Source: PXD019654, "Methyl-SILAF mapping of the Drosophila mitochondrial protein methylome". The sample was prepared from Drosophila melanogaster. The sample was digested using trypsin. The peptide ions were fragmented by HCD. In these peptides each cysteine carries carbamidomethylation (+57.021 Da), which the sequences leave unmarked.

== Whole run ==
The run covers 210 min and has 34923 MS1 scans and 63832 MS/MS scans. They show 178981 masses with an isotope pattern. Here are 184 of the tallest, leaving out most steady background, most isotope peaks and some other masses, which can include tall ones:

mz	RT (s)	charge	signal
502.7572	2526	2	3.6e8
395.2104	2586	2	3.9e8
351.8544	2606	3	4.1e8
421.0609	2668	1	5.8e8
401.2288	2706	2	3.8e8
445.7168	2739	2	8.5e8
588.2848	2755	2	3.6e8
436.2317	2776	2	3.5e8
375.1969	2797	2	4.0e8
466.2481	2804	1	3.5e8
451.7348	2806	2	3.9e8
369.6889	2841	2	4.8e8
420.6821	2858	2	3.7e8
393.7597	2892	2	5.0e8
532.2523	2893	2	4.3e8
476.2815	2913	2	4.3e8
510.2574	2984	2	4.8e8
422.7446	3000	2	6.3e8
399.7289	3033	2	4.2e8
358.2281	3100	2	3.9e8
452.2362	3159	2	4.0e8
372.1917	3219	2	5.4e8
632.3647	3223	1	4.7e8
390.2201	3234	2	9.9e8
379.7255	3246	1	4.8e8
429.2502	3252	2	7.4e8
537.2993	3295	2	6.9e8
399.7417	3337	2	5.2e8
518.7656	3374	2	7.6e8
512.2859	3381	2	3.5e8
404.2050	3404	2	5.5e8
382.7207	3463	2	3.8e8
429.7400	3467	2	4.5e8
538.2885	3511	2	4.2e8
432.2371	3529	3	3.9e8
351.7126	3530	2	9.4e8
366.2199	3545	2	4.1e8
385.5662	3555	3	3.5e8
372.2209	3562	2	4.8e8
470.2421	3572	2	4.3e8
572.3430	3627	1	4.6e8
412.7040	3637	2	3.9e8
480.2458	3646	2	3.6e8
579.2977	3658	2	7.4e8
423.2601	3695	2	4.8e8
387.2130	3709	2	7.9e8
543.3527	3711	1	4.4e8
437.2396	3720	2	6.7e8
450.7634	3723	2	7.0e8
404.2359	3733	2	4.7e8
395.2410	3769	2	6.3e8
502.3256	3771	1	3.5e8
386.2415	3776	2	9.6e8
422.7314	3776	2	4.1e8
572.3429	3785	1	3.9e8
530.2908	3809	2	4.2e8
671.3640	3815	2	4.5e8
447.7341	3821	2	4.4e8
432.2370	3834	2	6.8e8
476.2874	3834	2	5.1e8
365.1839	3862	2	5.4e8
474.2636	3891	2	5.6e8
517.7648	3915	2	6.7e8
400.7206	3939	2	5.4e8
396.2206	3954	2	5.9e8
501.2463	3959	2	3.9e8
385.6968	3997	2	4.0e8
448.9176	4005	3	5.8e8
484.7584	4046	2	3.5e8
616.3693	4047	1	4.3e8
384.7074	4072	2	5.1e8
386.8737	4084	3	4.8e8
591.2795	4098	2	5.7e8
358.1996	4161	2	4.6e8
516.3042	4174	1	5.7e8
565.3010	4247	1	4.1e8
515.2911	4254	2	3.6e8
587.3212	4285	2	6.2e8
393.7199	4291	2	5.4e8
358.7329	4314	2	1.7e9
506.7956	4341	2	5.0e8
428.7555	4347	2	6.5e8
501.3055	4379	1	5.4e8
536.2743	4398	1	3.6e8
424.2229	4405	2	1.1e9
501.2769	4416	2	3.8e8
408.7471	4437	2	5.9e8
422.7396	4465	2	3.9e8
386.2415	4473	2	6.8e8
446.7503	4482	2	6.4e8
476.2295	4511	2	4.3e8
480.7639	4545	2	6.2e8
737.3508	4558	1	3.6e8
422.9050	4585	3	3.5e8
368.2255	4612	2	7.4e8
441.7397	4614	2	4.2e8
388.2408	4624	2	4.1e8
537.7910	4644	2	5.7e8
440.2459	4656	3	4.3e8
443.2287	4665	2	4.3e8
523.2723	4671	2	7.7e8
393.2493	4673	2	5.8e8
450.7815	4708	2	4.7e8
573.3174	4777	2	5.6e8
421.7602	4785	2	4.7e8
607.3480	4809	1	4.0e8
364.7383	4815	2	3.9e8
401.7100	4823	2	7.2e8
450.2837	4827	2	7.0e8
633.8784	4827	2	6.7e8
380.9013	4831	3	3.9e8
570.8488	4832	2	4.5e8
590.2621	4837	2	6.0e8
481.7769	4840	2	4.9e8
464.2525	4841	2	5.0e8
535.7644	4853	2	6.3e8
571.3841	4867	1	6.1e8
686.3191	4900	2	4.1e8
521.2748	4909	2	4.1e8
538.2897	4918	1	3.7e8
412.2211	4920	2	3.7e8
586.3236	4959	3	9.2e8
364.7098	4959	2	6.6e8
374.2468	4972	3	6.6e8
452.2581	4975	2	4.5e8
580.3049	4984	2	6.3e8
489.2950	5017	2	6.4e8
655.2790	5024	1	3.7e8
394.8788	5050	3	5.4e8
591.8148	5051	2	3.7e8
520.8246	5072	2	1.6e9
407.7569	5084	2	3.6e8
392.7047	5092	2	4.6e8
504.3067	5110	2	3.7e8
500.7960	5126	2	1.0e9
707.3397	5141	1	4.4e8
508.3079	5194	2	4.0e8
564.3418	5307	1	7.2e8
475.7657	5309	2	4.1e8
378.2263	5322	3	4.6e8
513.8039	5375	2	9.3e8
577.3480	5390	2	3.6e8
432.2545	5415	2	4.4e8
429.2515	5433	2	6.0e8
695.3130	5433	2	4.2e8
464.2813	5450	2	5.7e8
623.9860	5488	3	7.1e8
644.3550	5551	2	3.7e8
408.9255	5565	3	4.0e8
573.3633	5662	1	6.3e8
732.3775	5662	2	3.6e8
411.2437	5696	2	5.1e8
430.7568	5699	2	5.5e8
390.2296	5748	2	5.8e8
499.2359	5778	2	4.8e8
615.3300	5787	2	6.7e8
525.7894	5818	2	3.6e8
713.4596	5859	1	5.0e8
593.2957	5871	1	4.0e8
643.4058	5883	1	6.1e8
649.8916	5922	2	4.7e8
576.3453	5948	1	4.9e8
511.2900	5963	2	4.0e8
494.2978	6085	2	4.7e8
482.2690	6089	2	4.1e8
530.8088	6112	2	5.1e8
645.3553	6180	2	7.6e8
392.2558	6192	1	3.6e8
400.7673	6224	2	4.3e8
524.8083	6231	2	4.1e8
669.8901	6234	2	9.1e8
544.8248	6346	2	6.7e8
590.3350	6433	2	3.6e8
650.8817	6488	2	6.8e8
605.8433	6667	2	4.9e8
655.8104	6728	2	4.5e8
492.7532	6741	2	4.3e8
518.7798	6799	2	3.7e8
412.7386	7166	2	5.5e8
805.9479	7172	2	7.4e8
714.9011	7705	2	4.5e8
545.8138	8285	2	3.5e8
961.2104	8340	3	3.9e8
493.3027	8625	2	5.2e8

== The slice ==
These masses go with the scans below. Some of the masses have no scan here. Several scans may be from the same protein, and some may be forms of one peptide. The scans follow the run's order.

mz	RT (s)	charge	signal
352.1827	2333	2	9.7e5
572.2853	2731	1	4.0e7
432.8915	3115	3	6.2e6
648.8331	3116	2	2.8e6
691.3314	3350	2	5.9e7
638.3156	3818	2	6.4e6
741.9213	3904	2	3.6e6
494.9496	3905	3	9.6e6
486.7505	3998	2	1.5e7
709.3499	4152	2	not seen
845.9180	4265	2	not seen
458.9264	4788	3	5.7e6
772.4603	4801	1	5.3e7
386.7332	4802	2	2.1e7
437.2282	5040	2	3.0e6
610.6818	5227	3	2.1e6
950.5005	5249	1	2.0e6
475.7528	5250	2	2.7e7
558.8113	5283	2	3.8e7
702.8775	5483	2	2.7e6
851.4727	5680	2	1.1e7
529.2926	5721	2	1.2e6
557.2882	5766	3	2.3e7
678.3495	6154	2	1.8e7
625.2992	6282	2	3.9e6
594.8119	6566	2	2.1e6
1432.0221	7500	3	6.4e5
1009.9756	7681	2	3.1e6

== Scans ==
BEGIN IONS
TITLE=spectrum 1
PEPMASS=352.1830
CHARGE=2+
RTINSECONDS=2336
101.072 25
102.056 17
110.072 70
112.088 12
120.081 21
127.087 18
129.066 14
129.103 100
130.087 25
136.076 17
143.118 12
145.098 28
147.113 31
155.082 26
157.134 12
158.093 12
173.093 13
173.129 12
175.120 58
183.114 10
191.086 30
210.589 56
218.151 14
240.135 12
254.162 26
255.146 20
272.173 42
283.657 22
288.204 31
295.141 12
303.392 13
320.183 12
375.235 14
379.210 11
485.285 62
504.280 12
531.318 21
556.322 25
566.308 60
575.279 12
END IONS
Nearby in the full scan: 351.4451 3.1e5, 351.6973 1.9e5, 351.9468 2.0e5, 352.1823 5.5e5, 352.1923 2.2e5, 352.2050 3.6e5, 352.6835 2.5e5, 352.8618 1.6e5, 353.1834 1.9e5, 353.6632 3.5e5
Possible peptides:
#1 M(ox)AGGVPR | confident
Protein: FI04487p (Kyat, Q8SXC2)
Annotation:
R-NH3 immonium	112.088
b(2)-CH4SO	155.082
y(1)-NH3	158.093
y(1)	175.120
a(2)	191.086
y(2)-H2O	254.162
y(2)-NH3	255.146
y(2)	272.173
parent-CH4SO++	320.183
y(5)	485.285
y(6)	556.322

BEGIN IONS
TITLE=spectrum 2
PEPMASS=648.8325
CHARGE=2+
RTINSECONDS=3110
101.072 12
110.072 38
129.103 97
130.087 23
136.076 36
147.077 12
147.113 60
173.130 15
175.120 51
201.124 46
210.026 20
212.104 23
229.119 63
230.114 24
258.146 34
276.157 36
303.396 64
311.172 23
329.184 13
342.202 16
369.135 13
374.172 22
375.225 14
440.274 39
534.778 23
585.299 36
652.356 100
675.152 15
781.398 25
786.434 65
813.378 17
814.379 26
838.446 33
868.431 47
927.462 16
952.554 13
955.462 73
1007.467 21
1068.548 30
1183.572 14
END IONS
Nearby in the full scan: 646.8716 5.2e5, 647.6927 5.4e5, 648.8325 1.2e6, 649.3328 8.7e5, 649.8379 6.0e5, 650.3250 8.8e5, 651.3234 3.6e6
Possible peptides:
#1 IDLSSEPDKHR | confident
Protein: FI04487p (Kyat, Q8SXC2)
Annotation:
H immonium	110.072
y(1)	175.120
a(2)	201.124
b(2)	229.119
b(3)	342.202
y(3)	440.274
y(9)++	534.778
y(5)	652.356
y(6)	781.398
y(7)	868.431
y(8)	955.462
y(9)	1068.548
y(10)	1183.572

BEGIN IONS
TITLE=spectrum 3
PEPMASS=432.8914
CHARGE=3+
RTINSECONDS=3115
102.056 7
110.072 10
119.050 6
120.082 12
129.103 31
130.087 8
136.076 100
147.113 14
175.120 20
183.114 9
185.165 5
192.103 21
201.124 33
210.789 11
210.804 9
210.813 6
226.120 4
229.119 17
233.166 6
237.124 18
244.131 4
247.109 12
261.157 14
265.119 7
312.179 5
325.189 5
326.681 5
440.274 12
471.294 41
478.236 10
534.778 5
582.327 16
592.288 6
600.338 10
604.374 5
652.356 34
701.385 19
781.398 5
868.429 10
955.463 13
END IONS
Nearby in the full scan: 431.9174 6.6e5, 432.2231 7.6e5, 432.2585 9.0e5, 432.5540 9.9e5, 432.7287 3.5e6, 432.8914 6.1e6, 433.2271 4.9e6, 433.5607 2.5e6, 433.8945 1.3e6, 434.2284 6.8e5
Same neutral mass as scan 2, at another charge and at about the same time. Shared peaks include scan 2's b(2), y(1), y(3), y(5), y(6), y(7), y(8) and y(9)++.
Possible peptides:
#1 IDLSSEPDKHR | confident
Protein: FI04487p (Kyat, Q8SXC2)
Annotation:
E immonium	102.056
H immonium	110.072
y(1)	175.120
a(2)	201.124
b(2)	229.119
y(2)	312.179
y(5)++	326.681
y(3)	440.274
y(8)++	478.236
y(9)++	534.778
y(10)++	592.288
y(5)	652.356
y(6)	781.398
y(7)	868.429
y(8)	955.463

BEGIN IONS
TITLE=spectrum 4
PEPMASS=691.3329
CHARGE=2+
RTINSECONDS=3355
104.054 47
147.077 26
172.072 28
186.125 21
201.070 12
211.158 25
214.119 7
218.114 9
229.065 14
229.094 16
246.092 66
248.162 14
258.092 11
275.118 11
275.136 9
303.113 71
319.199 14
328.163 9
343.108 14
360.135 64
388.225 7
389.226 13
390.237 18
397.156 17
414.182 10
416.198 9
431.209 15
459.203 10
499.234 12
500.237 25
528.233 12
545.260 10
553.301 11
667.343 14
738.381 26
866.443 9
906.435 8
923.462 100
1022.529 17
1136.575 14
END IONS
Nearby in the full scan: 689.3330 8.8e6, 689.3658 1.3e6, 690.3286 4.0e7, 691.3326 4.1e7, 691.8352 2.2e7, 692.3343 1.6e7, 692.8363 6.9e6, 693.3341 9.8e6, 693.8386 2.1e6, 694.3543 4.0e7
Possible peptides:
#1 MNNVGQANYAATK | confident
Protein: CG3603-PA (CG3603, B4F631)
Annotation:
M immonium	104.054
NV-CO internal	186.125
NV internal	214.119
b(2)-NH3	229.065
NN internal	229.094
b(2)	246.092
y(2)	248.162
y(3)	319.199
NNV internal	328.163
b(3)-NH3	343.108
b(3)	360.135
y(4)	390.237
a(4)	431.209
b(4)	459.203
y(5)	553.301
y(6)	667.343
y(7)	738.381
y(8)	866.443
y(9)-NH3	906.435
y(9)	923.462
y(10)	1022.529
y(11)	1136.575

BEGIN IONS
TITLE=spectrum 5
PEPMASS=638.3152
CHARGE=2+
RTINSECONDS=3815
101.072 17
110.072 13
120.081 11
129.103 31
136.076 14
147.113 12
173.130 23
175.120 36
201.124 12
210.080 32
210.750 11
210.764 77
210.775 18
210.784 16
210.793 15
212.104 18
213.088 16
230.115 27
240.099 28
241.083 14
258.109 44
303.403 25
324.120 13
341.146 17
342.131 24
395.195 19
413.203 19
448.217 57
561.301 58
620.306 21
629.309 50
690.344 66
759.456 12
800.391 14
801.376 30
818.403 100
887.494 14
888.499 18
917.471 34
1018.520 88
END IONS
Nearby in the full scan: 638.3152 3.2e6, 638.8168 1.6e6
Possible peptides:
#1 QETVQELGSER | confident
Protein: CG3603-PA (CG3603, B4F631)
Annotation:
a(1)	101.072
TV-CO internal	173.130
y(1)	175.120
TV internal	201.124
a(2)	230.115
b(2)-H2O	240.099
b(2)-NH3	241.083
b(2)	258.109
b(3)-H2O	341.146
b(3)-NH3	342.131
y(4)	448.217
y(5)	561.301
parent-H2O++	629.309
y(6)	690.344
y(7)-H2O	800.391
y(7)-NH3	801.376
y(7)	818.403
y(8)	917.471
y(9)	1018.520

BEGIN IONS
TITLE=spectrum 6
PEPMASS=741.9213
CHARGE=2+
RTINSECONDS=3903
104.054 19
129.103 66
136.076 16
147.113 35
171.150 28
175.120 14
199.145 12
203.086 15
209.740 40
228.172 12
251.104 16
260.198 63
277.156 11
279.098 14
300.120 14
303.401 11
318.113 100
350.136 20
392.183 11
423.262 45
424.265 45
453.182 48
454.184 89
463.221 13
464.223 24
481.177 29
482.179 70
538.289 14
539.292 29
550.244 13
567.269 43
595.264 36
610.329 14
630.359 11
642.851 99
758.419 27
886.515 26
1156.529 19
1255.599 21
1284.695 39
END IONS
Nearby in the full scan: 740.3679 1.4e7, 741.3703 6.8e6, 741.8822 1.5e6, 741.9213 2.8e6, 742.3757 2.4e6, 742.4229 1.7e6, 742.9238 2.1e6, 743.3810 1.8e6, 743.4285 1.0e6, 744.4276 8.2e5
Possible peptides:
#1 VVPDSVKQEVVQR | probable
Protein: CG3603-PA (CG3603, B4F631)
Annotation:
a(2)	171.150
y(1)	175.120
b(2)	199.145
PDS internal	300.120
y(5)	630.359
y(11)++	642.851
y(6)	758.419
y(7)	886.515
y(11)	1284.695

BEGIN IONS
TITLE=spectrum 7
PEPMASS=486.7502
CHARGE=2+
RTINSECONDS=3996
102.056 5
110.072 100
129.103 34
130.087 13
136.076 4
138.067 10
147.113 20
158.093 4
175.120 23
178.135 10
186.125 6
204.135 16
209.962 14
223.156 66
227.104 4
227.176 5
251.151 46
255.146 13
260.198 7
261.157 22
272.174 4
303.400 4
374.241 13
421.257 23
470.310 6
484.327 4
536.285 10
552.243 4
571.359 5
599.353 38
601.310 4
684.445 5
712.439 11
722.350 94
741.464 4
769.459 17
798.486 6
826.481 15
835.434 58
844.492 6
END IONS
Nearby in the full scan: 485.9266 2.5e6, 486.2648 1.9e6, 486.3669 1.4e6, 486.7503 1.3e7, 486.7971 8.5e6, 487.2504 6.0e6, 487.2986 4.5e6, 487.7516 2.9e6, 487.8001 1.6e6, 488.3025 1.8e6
Possible peptides:
#1 HLGEDFVR | confident
Protein: FI04487p (Kyat, Q8SXC2)
Annotation:
E immonium	102.056
H immonium	110.072
y(1)-NH3	158.093
y(1)	175.120
a(2)	223.156
b(2)	251.151
y(3)	421.257
y(4)	536.285
b(5)	552.243
y(6)	722.350
y(7)	835.434

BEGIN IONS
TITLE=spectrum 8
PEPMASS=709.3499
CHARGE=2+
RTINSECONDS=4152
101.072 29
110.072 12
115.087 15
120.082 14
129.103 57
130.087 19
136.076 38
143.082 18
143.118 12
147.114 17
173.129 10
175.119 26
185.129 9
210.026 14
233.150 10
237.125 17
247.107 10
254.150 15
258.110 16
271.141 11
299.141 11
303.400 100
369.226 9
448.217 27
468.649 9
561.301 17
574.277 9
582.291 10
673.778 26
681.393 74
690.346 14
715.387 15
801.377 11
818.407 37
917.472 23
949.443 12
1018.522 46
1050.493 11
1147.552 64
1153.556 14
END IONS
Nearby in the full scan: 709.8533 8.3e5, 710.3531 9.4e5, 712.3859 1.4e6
Relative to scan 5, the neutral mass is about 142.07 Da heavier. Shared peaks include scan 5's y(1), y(4), y(5), y(6), y(7), y(8) and y(9).
Possible peptides:
#1 AAQETVQELGSER | confident
Protein: CG3603-PA (CG3603, B4F631)
Annotation:
Q immonium	101.072
a(2)	115.087
b(2)	143.082
y(1)	175.119
b(3)	271.141
y(4)	448.217
y(5)	561.301
b(6)-H2O	582.291
y(6)	690.346
y(7)-NH3	801.377
y(7)	818.407
y(8)	917.472
y(9)	1018.522
y(10)	1147.552

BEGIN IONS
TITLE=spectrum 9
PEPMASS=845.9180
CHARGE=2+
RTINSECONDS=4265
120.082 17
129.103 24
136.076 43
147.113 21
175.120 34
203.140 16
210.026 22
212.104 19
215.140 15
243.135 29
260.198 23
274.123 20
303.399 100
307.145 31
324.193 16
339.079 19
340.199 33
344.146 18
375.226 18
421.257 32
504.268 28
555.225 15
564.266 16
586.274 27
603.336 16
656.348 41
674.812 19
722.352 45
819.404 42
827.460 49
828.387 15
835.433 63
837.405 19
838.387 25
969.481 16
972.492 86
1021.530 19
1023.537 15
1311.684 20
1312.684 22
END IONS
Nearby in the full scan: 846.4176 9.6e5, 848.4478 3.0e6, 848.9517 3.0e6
Compared with scan 7, the neutral mass is about 718.34 Da heavier. Shared peaks include that scan's y(1), y(3), y(6) and y(7). Shifted by that mass: that scan's b(2) to 969.481 (b(8) here).
Possible peptides:
#1 YSEPNKHLGEDFVR | probable
Protein: FI04487p (Kyat, Q8SXC2)
Annotation:
F immonium	120.082
Y immonium	136.076
y(1)	175.120
PNK internal	340.199
y(3)	421.257
y(11)++	656.348
y(6)	722.352
y(7)	835.433
parent-NH3++	837.405
b(7)-H2O	838.387
b(8)	969.481
y(8)	972.492
y(11)	1311.684
y(11) 13C	1312.684

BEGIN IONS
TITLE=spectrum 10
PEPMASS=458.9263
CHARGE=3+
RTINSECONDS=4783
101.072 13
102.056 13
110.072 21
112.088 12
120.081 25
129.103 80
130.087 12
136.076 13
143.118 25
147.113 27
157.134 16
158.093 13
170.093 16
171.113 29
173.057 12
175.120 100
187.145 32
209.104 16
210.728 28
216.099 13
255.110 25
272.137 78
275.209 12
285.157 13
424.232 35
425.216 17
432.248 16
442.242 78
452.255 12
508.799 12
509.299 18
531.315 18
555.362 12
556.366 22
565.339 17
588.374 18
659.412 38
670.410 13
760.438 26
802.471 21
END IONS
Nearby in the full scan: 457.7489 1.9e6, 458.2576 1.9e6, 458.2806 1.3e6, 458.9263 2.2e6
Possible peptides:
#1 QSVQSSVAEALKK | probable
Protein: CG3603-PA (CG3603, B4F631)
Annotation:
a(1)	101.072
E immonium	102.056
y(1)-H2O	129.103
y(1)-NH3	130.087
y(1)	147.113
b(2)	216.099
y(2)	275.209
b(4)-H2O	425.216
y(5)	588.374
y(6)	659.412

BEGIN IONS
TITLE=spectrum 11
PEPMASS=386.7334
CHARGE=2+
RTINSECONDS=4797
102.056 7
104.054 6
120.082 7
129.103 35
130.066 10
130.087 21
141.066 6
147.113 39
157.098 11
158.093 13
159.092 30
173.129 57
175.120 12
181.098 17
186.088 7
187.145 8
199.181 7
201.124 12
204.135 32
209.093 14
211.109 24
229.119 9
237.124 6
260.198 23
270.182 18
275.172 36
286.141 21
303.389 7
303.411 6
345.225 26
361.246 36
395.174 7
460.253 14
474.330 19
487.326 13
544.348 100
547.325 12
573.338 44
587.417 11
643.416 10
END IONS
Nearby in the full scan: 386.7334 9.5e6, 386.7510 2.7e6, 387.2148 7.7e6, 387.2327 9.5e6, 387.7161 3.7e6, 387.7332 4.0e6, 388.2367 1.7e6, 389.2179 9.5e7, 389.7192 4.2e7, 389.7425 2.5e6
Possible peptides:
#1 (ac)-SVGVLAGK | confident
Protein: CG3603-PA (CG3603, B4F631)
Annotation:
a(1)	102.056
y(1)-H2O	129.103
y(1)-NH3	130.087
y(1)	147.113
VG internal	157.098
a(2)	201.124
y(2)	204.135
b(2)-H2O	211.109
b(2)	229.119
GVL internal	270.182
y(3)	275.172
b(3)	286.141
y(5)	487.326
y(6)	544.348
y(7)	643.416

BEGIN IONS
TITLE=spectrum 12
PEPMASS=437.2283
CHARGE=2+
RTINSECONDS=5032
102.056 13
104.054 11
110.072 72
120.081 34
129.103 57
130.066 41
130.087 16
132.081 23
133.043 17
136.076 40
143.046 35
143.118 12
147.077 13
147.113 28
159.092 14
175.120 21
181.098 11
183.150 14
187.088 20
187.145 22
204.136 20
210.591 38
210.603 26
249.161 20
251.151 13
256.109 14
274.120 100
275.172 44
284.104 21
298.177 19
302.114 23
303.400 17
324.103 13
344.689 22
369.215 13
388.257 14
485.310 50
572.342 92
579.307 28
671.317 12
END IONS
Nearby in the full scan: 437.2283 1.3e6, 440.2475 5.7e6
Possible peptides:
#1 DWSPLAGK | confident
Protein: FI04487p (Kyat, Q8SXC2)
Annotation:
y(1)-H2O	129.103
y(1)-NH3	130.087
y(1)	147.113
W immonium	159.092
y(2)	204.136
a(2)	274.120
y(3)	275.172
b(2)-H2O	284.104
SPL internal	298.177
b(2)	302.114
SPLA internal	369.215
y(4)	388.257
y(5)	485.310
y(6)	572.342

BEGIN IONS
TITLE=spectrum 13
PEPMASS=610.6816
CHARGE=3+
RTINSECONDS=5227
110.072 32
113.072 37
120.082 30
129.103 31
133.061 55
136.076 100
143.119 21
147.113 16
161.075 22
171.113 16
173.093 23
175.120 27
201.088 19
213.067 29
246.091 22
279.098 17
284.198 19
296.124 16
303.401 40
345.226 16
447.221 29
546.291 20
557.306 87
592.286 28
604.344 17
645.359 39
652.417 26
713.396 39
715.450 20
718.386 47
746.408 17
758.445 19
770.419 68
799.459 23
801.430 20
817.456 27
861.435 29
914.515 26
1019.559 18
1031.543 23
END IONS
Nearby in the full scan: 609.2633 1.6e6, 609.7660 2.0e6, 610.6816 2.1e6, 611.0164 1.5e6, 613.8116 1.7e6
Possible peptides:
#1 KFQQAPTIVVNSAGITR | probable
Protein: CG3603-PA (CG3603, B4F631)
Annotation:
F immonium	120.082
y(1)	175.120
y(6)	604.344
y(7)	718.386
b(7)	801.430
y(8)	817.456
b(8)	914.515

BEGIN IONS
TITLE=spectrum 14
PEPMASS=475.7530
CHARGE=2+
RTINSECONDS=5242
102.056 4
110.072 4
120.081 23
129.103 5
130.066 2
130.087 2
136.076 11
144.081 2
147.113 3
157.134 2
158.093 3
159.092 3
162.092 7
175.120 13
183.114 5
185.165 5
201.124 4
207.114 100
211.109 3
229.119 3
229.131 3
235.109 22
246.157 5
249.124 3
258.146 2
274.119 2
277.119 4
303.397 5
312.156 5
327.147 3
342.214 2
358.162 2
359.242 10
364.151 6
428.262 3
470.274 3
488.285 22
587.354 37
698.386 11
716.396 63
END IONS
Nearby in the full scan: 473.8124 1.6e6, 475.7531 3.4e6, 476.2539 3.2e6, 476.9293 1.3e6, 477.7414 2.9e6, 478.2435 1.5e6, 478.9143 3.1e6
Possible peptides:
#1 SFEVELAR | confident
Protein: FI04487p (Kyat, Q8SXC2)
Annotation:
E immonium	102.056
F immonium	120.081
y(1)-NH3	158.093
y(1)	175.120
EV-CO internal	201.124
a(2)	207.114
EV-H2O internal	211.109
EV internal	229.119
y(2)-NH3	229.131
b(2)	235.109
y(2)	246.157
FE-CO internal	249.124
FE internal	277.119
y(3)-NH3	342.214
EVE internal	358.162
y(3)	359.242
b(3)	364.151
y(4)-H2O	470.274
y(4)	488.285
y(5)	587.354
y(6)-H2O	698.386
y(6)	716.396

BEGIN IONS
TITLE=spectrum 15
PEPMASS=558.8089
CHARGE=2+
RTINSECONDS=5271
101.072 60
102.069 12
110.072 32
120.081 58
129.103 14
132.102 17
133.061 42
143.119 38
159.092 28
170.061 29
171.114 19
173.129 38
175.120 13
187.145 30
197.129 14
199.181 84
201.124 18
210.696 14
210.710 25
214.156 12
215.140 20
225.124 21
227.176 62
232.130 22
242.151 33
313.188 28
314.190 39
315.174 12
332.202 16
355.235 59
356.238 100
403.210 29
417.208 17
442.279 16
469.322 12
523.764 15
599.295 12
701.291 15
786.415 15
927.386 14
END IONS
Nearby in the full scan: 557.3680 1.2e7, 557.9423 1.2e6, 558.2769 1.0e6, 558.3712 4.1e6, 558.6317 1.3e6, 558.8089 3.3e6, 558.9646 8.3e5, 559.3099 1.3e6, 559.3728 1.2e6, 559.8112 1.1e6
Possible peptides:
#1 FQQAPTIVVN | possible
Protein: CG3603-PA (CG3603, B4F631), if the peptide is right
Annotation:
Q immonium	101.072
F immonium	120.081
y(1)	133.061
y(2)	232.130
y(3)-H2O	313.188
b(7)	786.415

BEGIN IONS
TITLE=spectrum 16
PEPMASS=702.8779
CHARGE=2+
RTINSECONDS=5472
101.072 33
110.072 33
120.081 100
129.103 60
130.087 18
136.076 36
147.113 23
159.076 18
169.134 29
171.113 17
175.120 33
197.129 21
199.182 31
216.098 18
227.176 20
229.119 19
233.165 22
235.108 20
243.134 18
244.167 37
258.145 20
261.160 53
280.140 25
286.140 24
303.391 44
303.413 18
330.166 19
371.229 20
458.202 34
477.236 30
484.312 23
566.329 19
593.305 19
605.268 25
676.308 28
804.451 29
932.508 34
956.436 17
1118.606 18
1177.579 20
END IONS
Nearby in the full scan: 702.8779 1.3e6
Possible peptides:
#1 SAQSVQSSVAEALK | likely
Protein: CG3603-PA (CG3603, B4F631), if the peptide is right
Annotation:
Q immonium	101.072
y(1)-H2O	129.103
y(1)-NH3	130.087
y(1)	147.113
b(2)	159.076
y(8)	804.451
y(9)	932.508
y(11)	1118.606

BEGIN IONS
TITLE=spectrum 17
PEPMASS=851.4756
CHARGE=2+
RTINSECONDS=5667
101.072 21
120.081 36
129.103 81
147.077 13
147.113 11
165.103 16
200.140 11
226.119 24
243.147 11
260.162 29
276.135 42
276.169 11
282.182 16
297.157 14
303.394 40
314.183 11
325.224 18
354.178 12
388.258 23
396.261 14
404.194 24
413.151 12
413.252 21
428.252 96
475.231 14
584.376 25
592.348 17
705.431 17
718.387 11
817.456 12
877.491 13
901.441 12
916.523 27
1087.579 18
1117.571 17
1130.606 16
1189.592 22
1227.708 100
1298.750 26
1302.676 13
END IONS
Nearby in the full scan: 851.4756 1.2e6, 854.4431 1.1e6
Possible peptides:
#1 FQQAPTIVVNSAGITR | probable
Protein: CG3603-PA (CG3603, B4F631)
Annotation:
Q immonium	101.072
F immonium	120.081
b(2)	276.135
y(2)	276.169
QAP internal	297.157
b(3)	404.194
b(4)	475.231
y(7)	718.387
y(8)	817.456
y(9)	916.523
y(12)	1227.708
y(13)	1298.750

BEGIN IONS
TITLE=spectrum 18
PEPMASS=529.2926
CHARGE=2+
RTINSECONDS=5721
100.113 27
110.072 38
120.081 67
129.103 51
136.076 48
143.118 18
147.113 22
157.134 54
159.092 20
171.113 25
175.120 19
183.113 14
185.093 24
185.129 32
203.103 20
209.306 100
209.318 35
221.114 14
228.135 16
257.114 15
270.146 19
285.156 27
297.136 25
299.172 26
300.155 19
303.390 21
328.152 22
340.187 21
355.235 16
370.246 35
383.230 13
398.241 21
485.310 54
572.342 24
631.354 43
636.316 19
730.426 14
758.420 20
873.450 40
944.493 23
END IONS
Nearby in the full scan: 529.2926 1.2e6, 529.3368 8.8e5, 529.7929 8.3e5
Relative to scan 12, the neutral mass is about 184.13 Da heavier. Shared peaks include that scan's y(1), y(5) and y(6).
Possible peptides:
#1 LADWSPLAGK | confident
Protein: FI04487p (Kyat, Q8SXC2)
Annotation:
y(1)-H2O	129.103
y(1)	147.113
a(2)	157.134
W immonium	159.092
b(2)	185.129
b(3)	300.155
y(4)-H2O	370.246
y(5)	485.310
y(6)	572.342
y(7)	758.420
y(8)	873.450
y(9)	944.493

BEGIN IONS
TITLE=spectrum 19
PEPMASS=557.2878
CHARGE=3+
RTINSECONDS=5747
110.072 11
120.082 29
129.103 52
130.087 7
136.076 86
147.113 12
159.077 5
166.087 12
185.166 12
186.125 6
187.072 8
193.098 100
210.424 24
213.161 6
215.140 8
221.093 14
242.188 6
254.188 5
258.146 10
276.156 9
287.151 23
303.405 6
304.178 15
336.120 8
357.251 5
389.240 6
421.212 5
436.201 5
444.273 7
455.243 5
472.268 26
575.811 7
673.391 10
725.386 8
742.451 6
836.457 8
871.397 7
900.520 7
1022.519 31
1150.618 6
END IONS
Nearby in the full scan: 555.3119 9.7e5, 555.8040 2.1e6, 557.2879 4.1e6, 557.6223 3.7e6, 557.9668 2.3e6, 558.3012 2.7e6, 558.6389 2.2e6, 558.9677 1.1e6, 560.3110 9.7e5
Possible peptides: not identified

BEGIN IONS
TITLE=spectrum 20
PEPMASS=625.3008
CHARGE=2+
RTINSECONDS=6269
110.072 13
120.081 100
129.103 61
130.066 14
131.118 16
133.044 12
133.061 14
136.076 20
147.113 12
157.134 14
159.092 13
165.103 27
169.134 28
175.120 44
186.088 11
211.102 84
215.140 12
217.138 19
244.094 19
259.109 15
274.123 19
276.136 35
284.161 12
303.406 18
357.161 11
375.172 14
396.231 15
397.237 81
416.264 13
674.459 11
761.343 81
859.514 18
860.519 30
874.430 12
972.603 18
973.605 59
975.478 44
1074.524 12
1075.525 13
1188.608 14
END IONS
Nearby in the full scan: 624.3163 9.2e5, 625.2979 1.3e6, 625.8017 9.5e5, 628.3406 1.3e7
Possible peptides:
#1 ICTLPGMWDR at M+1 | probable
Protein: FI04487p (Kyat, Q8SXC2)
Annotation:
C(cam) immonium	133.044
W immonium	159.092
y(1)	175.120
b(2)	274.123
b(3)-H2O	357.161
b(3)	375.172
y(6)	761.343
y(7)	874.430
y(8)	975.478

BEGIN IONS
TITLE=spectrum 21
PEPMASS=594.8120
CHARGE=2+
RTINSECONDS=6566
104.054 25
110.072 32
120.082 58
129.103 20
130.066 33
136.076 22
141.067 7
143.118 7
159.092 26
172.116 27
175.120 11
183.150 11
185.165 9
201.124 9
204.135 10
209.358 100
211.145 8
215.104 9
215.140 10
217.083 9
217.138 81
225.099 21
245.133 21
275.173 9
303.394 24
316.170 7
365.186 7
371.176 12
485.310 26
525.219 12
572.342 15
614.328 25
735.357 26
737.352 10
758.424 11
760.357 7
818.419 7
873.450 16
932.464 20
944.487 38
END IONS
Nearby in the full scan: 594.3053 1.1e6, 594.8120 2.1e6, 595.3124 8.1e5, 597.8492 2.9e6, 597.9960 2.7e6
Relative to scan 18, the neutral mass is about 131.04 Da heavier. Recurring here: that scan's y(5), y(6), y(7), y(8) and y(9). Moved by the same mass: scan 18's b(2) to 316.170 (b(3) here).
Possible peptides:
#1 MLADWSPLAGK | confident
Protein: FI04487p (Kyat, Q8SXC2)
Annotation:
M immonium	104.054
y(1)-H2O	129.103
W immonium	159.092
y(2)	204.135
a(2)	217.138
b(2)	245.133
y(3)	275.173
b(3)	316.170
y(5)	485.310
y(6)	572.342
y(7)	758.424
y(8)	873.450
y(9)	944.487

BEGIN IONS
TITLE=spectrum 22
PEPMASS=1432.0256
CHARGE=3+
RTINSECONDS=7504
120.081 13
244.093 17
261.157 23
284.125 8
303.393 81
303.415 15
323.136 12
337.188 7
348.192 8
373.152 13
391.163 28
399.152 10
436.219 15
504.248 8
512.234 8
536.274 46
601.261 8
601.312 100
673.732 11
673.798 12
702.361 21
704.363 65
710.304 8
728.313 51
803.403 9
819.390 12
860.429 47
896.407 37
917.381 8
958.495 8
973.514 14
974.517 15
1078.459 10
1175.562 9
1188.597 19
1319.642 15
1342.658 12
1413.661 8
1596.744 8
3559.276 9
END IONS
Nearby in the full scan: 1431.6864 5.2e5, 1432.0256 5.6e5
Possible peptides: no confident match

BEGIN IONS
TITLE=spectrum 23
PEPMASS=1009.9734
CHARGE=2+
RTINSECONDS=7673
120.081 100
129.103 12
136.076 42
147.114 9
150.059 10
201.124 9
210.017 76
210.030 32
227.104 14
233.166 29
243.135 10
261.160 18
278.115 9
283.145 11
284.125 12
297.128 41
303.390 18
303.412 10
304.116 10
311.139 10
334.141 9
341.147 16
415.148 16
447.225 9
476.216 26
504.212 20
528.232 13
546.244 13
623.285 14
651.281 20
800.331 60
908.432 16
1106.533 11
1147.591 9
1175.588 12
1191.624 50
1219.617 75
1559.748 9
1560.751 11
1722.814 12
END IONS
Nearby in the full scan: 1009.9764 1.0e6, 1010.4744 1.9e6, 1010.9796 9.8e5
Possible peptides:
#1 FLSESGMRPTIPEGGYFM | probable
Protein: FI04487p (Kyat, Q8SXC2)
Annotation:
F immonium	120.081
Y immonium	136.076
y(1)	150.059
LS internal	201.124
PE internal	227.104
a(2)	233.166
b(2)	261.160
GGY internal	278.115
YF-CO internal	283.145
PEG internal	284.125
y(2)	297.128
SES internal	304.116
YF internal	311.139
PEGG internal	341.147
PEGGY internal	504.212
PEGGYF internal	651.281
y(7)	800.331
b(8)	908.432
b(10)	1106.533
a(11)	1191.624
b(11)	1219.617
b(15)	1559.748
b(15) 13C	1560.751
b(16)	1722.814

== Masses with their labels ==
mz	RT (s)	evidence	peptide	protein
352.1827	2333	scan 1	M(ox)AGGVPR	Kyat
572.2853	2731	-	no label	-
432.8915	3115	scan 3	IDLSSEPDKHR	Kyat
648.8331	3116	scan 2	IDLSSEPDKHR	Kyat
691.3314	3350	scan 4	MNNVGQANYAATK	CG3603-PA (B4F631)
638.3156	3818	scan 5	QETVQELGSER	CG3603-PA (B4F631)
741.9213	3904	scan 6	VVPDSVKQEVVQR	CG3603-PA (B4F631)
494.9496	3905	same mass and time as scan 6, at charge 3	VVPDSVKQEVVQR	CG3603-PA (B4F631)
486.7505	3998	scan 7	HLGEDFVR	Kyat
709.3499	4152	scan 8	AAQETVQELGSER	CG3603-PA (B4F631)
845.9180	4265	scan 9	YSEPNKHLGEDFVR	Kyat
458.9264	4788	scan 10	QSVQSSVAEALKK	CG3603-PA (B4F631)
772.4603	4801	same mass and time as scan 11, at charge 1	(ac)-SVGVLAGK	CG3603-PA (B4F631)
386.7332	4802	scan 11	(ac)-SVGVLAGK	CG3603-PA (B4F631)
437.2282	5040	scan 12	DWSPLAGK	Kyat
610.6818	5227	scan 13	KFQQAPTIVVNSAGITR	CG3603-PA (B4F631)
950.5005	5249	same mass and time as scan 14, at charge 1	SFEVELAR	Kyat
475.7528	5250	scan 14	SFEVELAR	Kyat
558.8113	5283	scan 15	FQQAPTIVVN (uncertain)	CG3603-PA (B4F631), if the peptide is right
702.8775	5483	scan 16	SAQSVQSSVAEALK (uncertain)	CG3603-PA (B4F631), if the peptide is right
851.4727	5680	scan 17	FQQAPTIVVNSAGITR	CG3603-PA (B4F631)
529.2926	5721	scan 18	LADWSPLAGK	Kyat
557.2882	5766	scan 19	no label	-
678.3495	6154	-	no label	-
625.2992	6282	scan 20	ICTLPGMWDR at M+1	Kyat
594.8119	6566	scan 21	MLADWSPLAGK	Kyat
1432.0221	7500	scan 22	no label	-
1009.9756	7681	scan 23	FLSESGMRPTIPEGGYFM	Kyat

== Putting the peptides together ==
- Scans 1, 2, 3, 7, 9, 12, 14, 18, 20, 21 and 23: 10 peptides of FI04487p (Kyat, Q8SXC2). These scans cover residues 168-174, 261-270, 323-330, 355-393 and 416-429 of its 450 residues.
- Scans 4, 5, 6, 8, 10, 11, 13 and 17: 8 peptides of CG3603-PA (CG3603, B4F631). These scans cover residues 2-9, 44-56, 68-96, 150-162 and 198-210 of its 249 residues. Scans 15 and 16 may belong here too.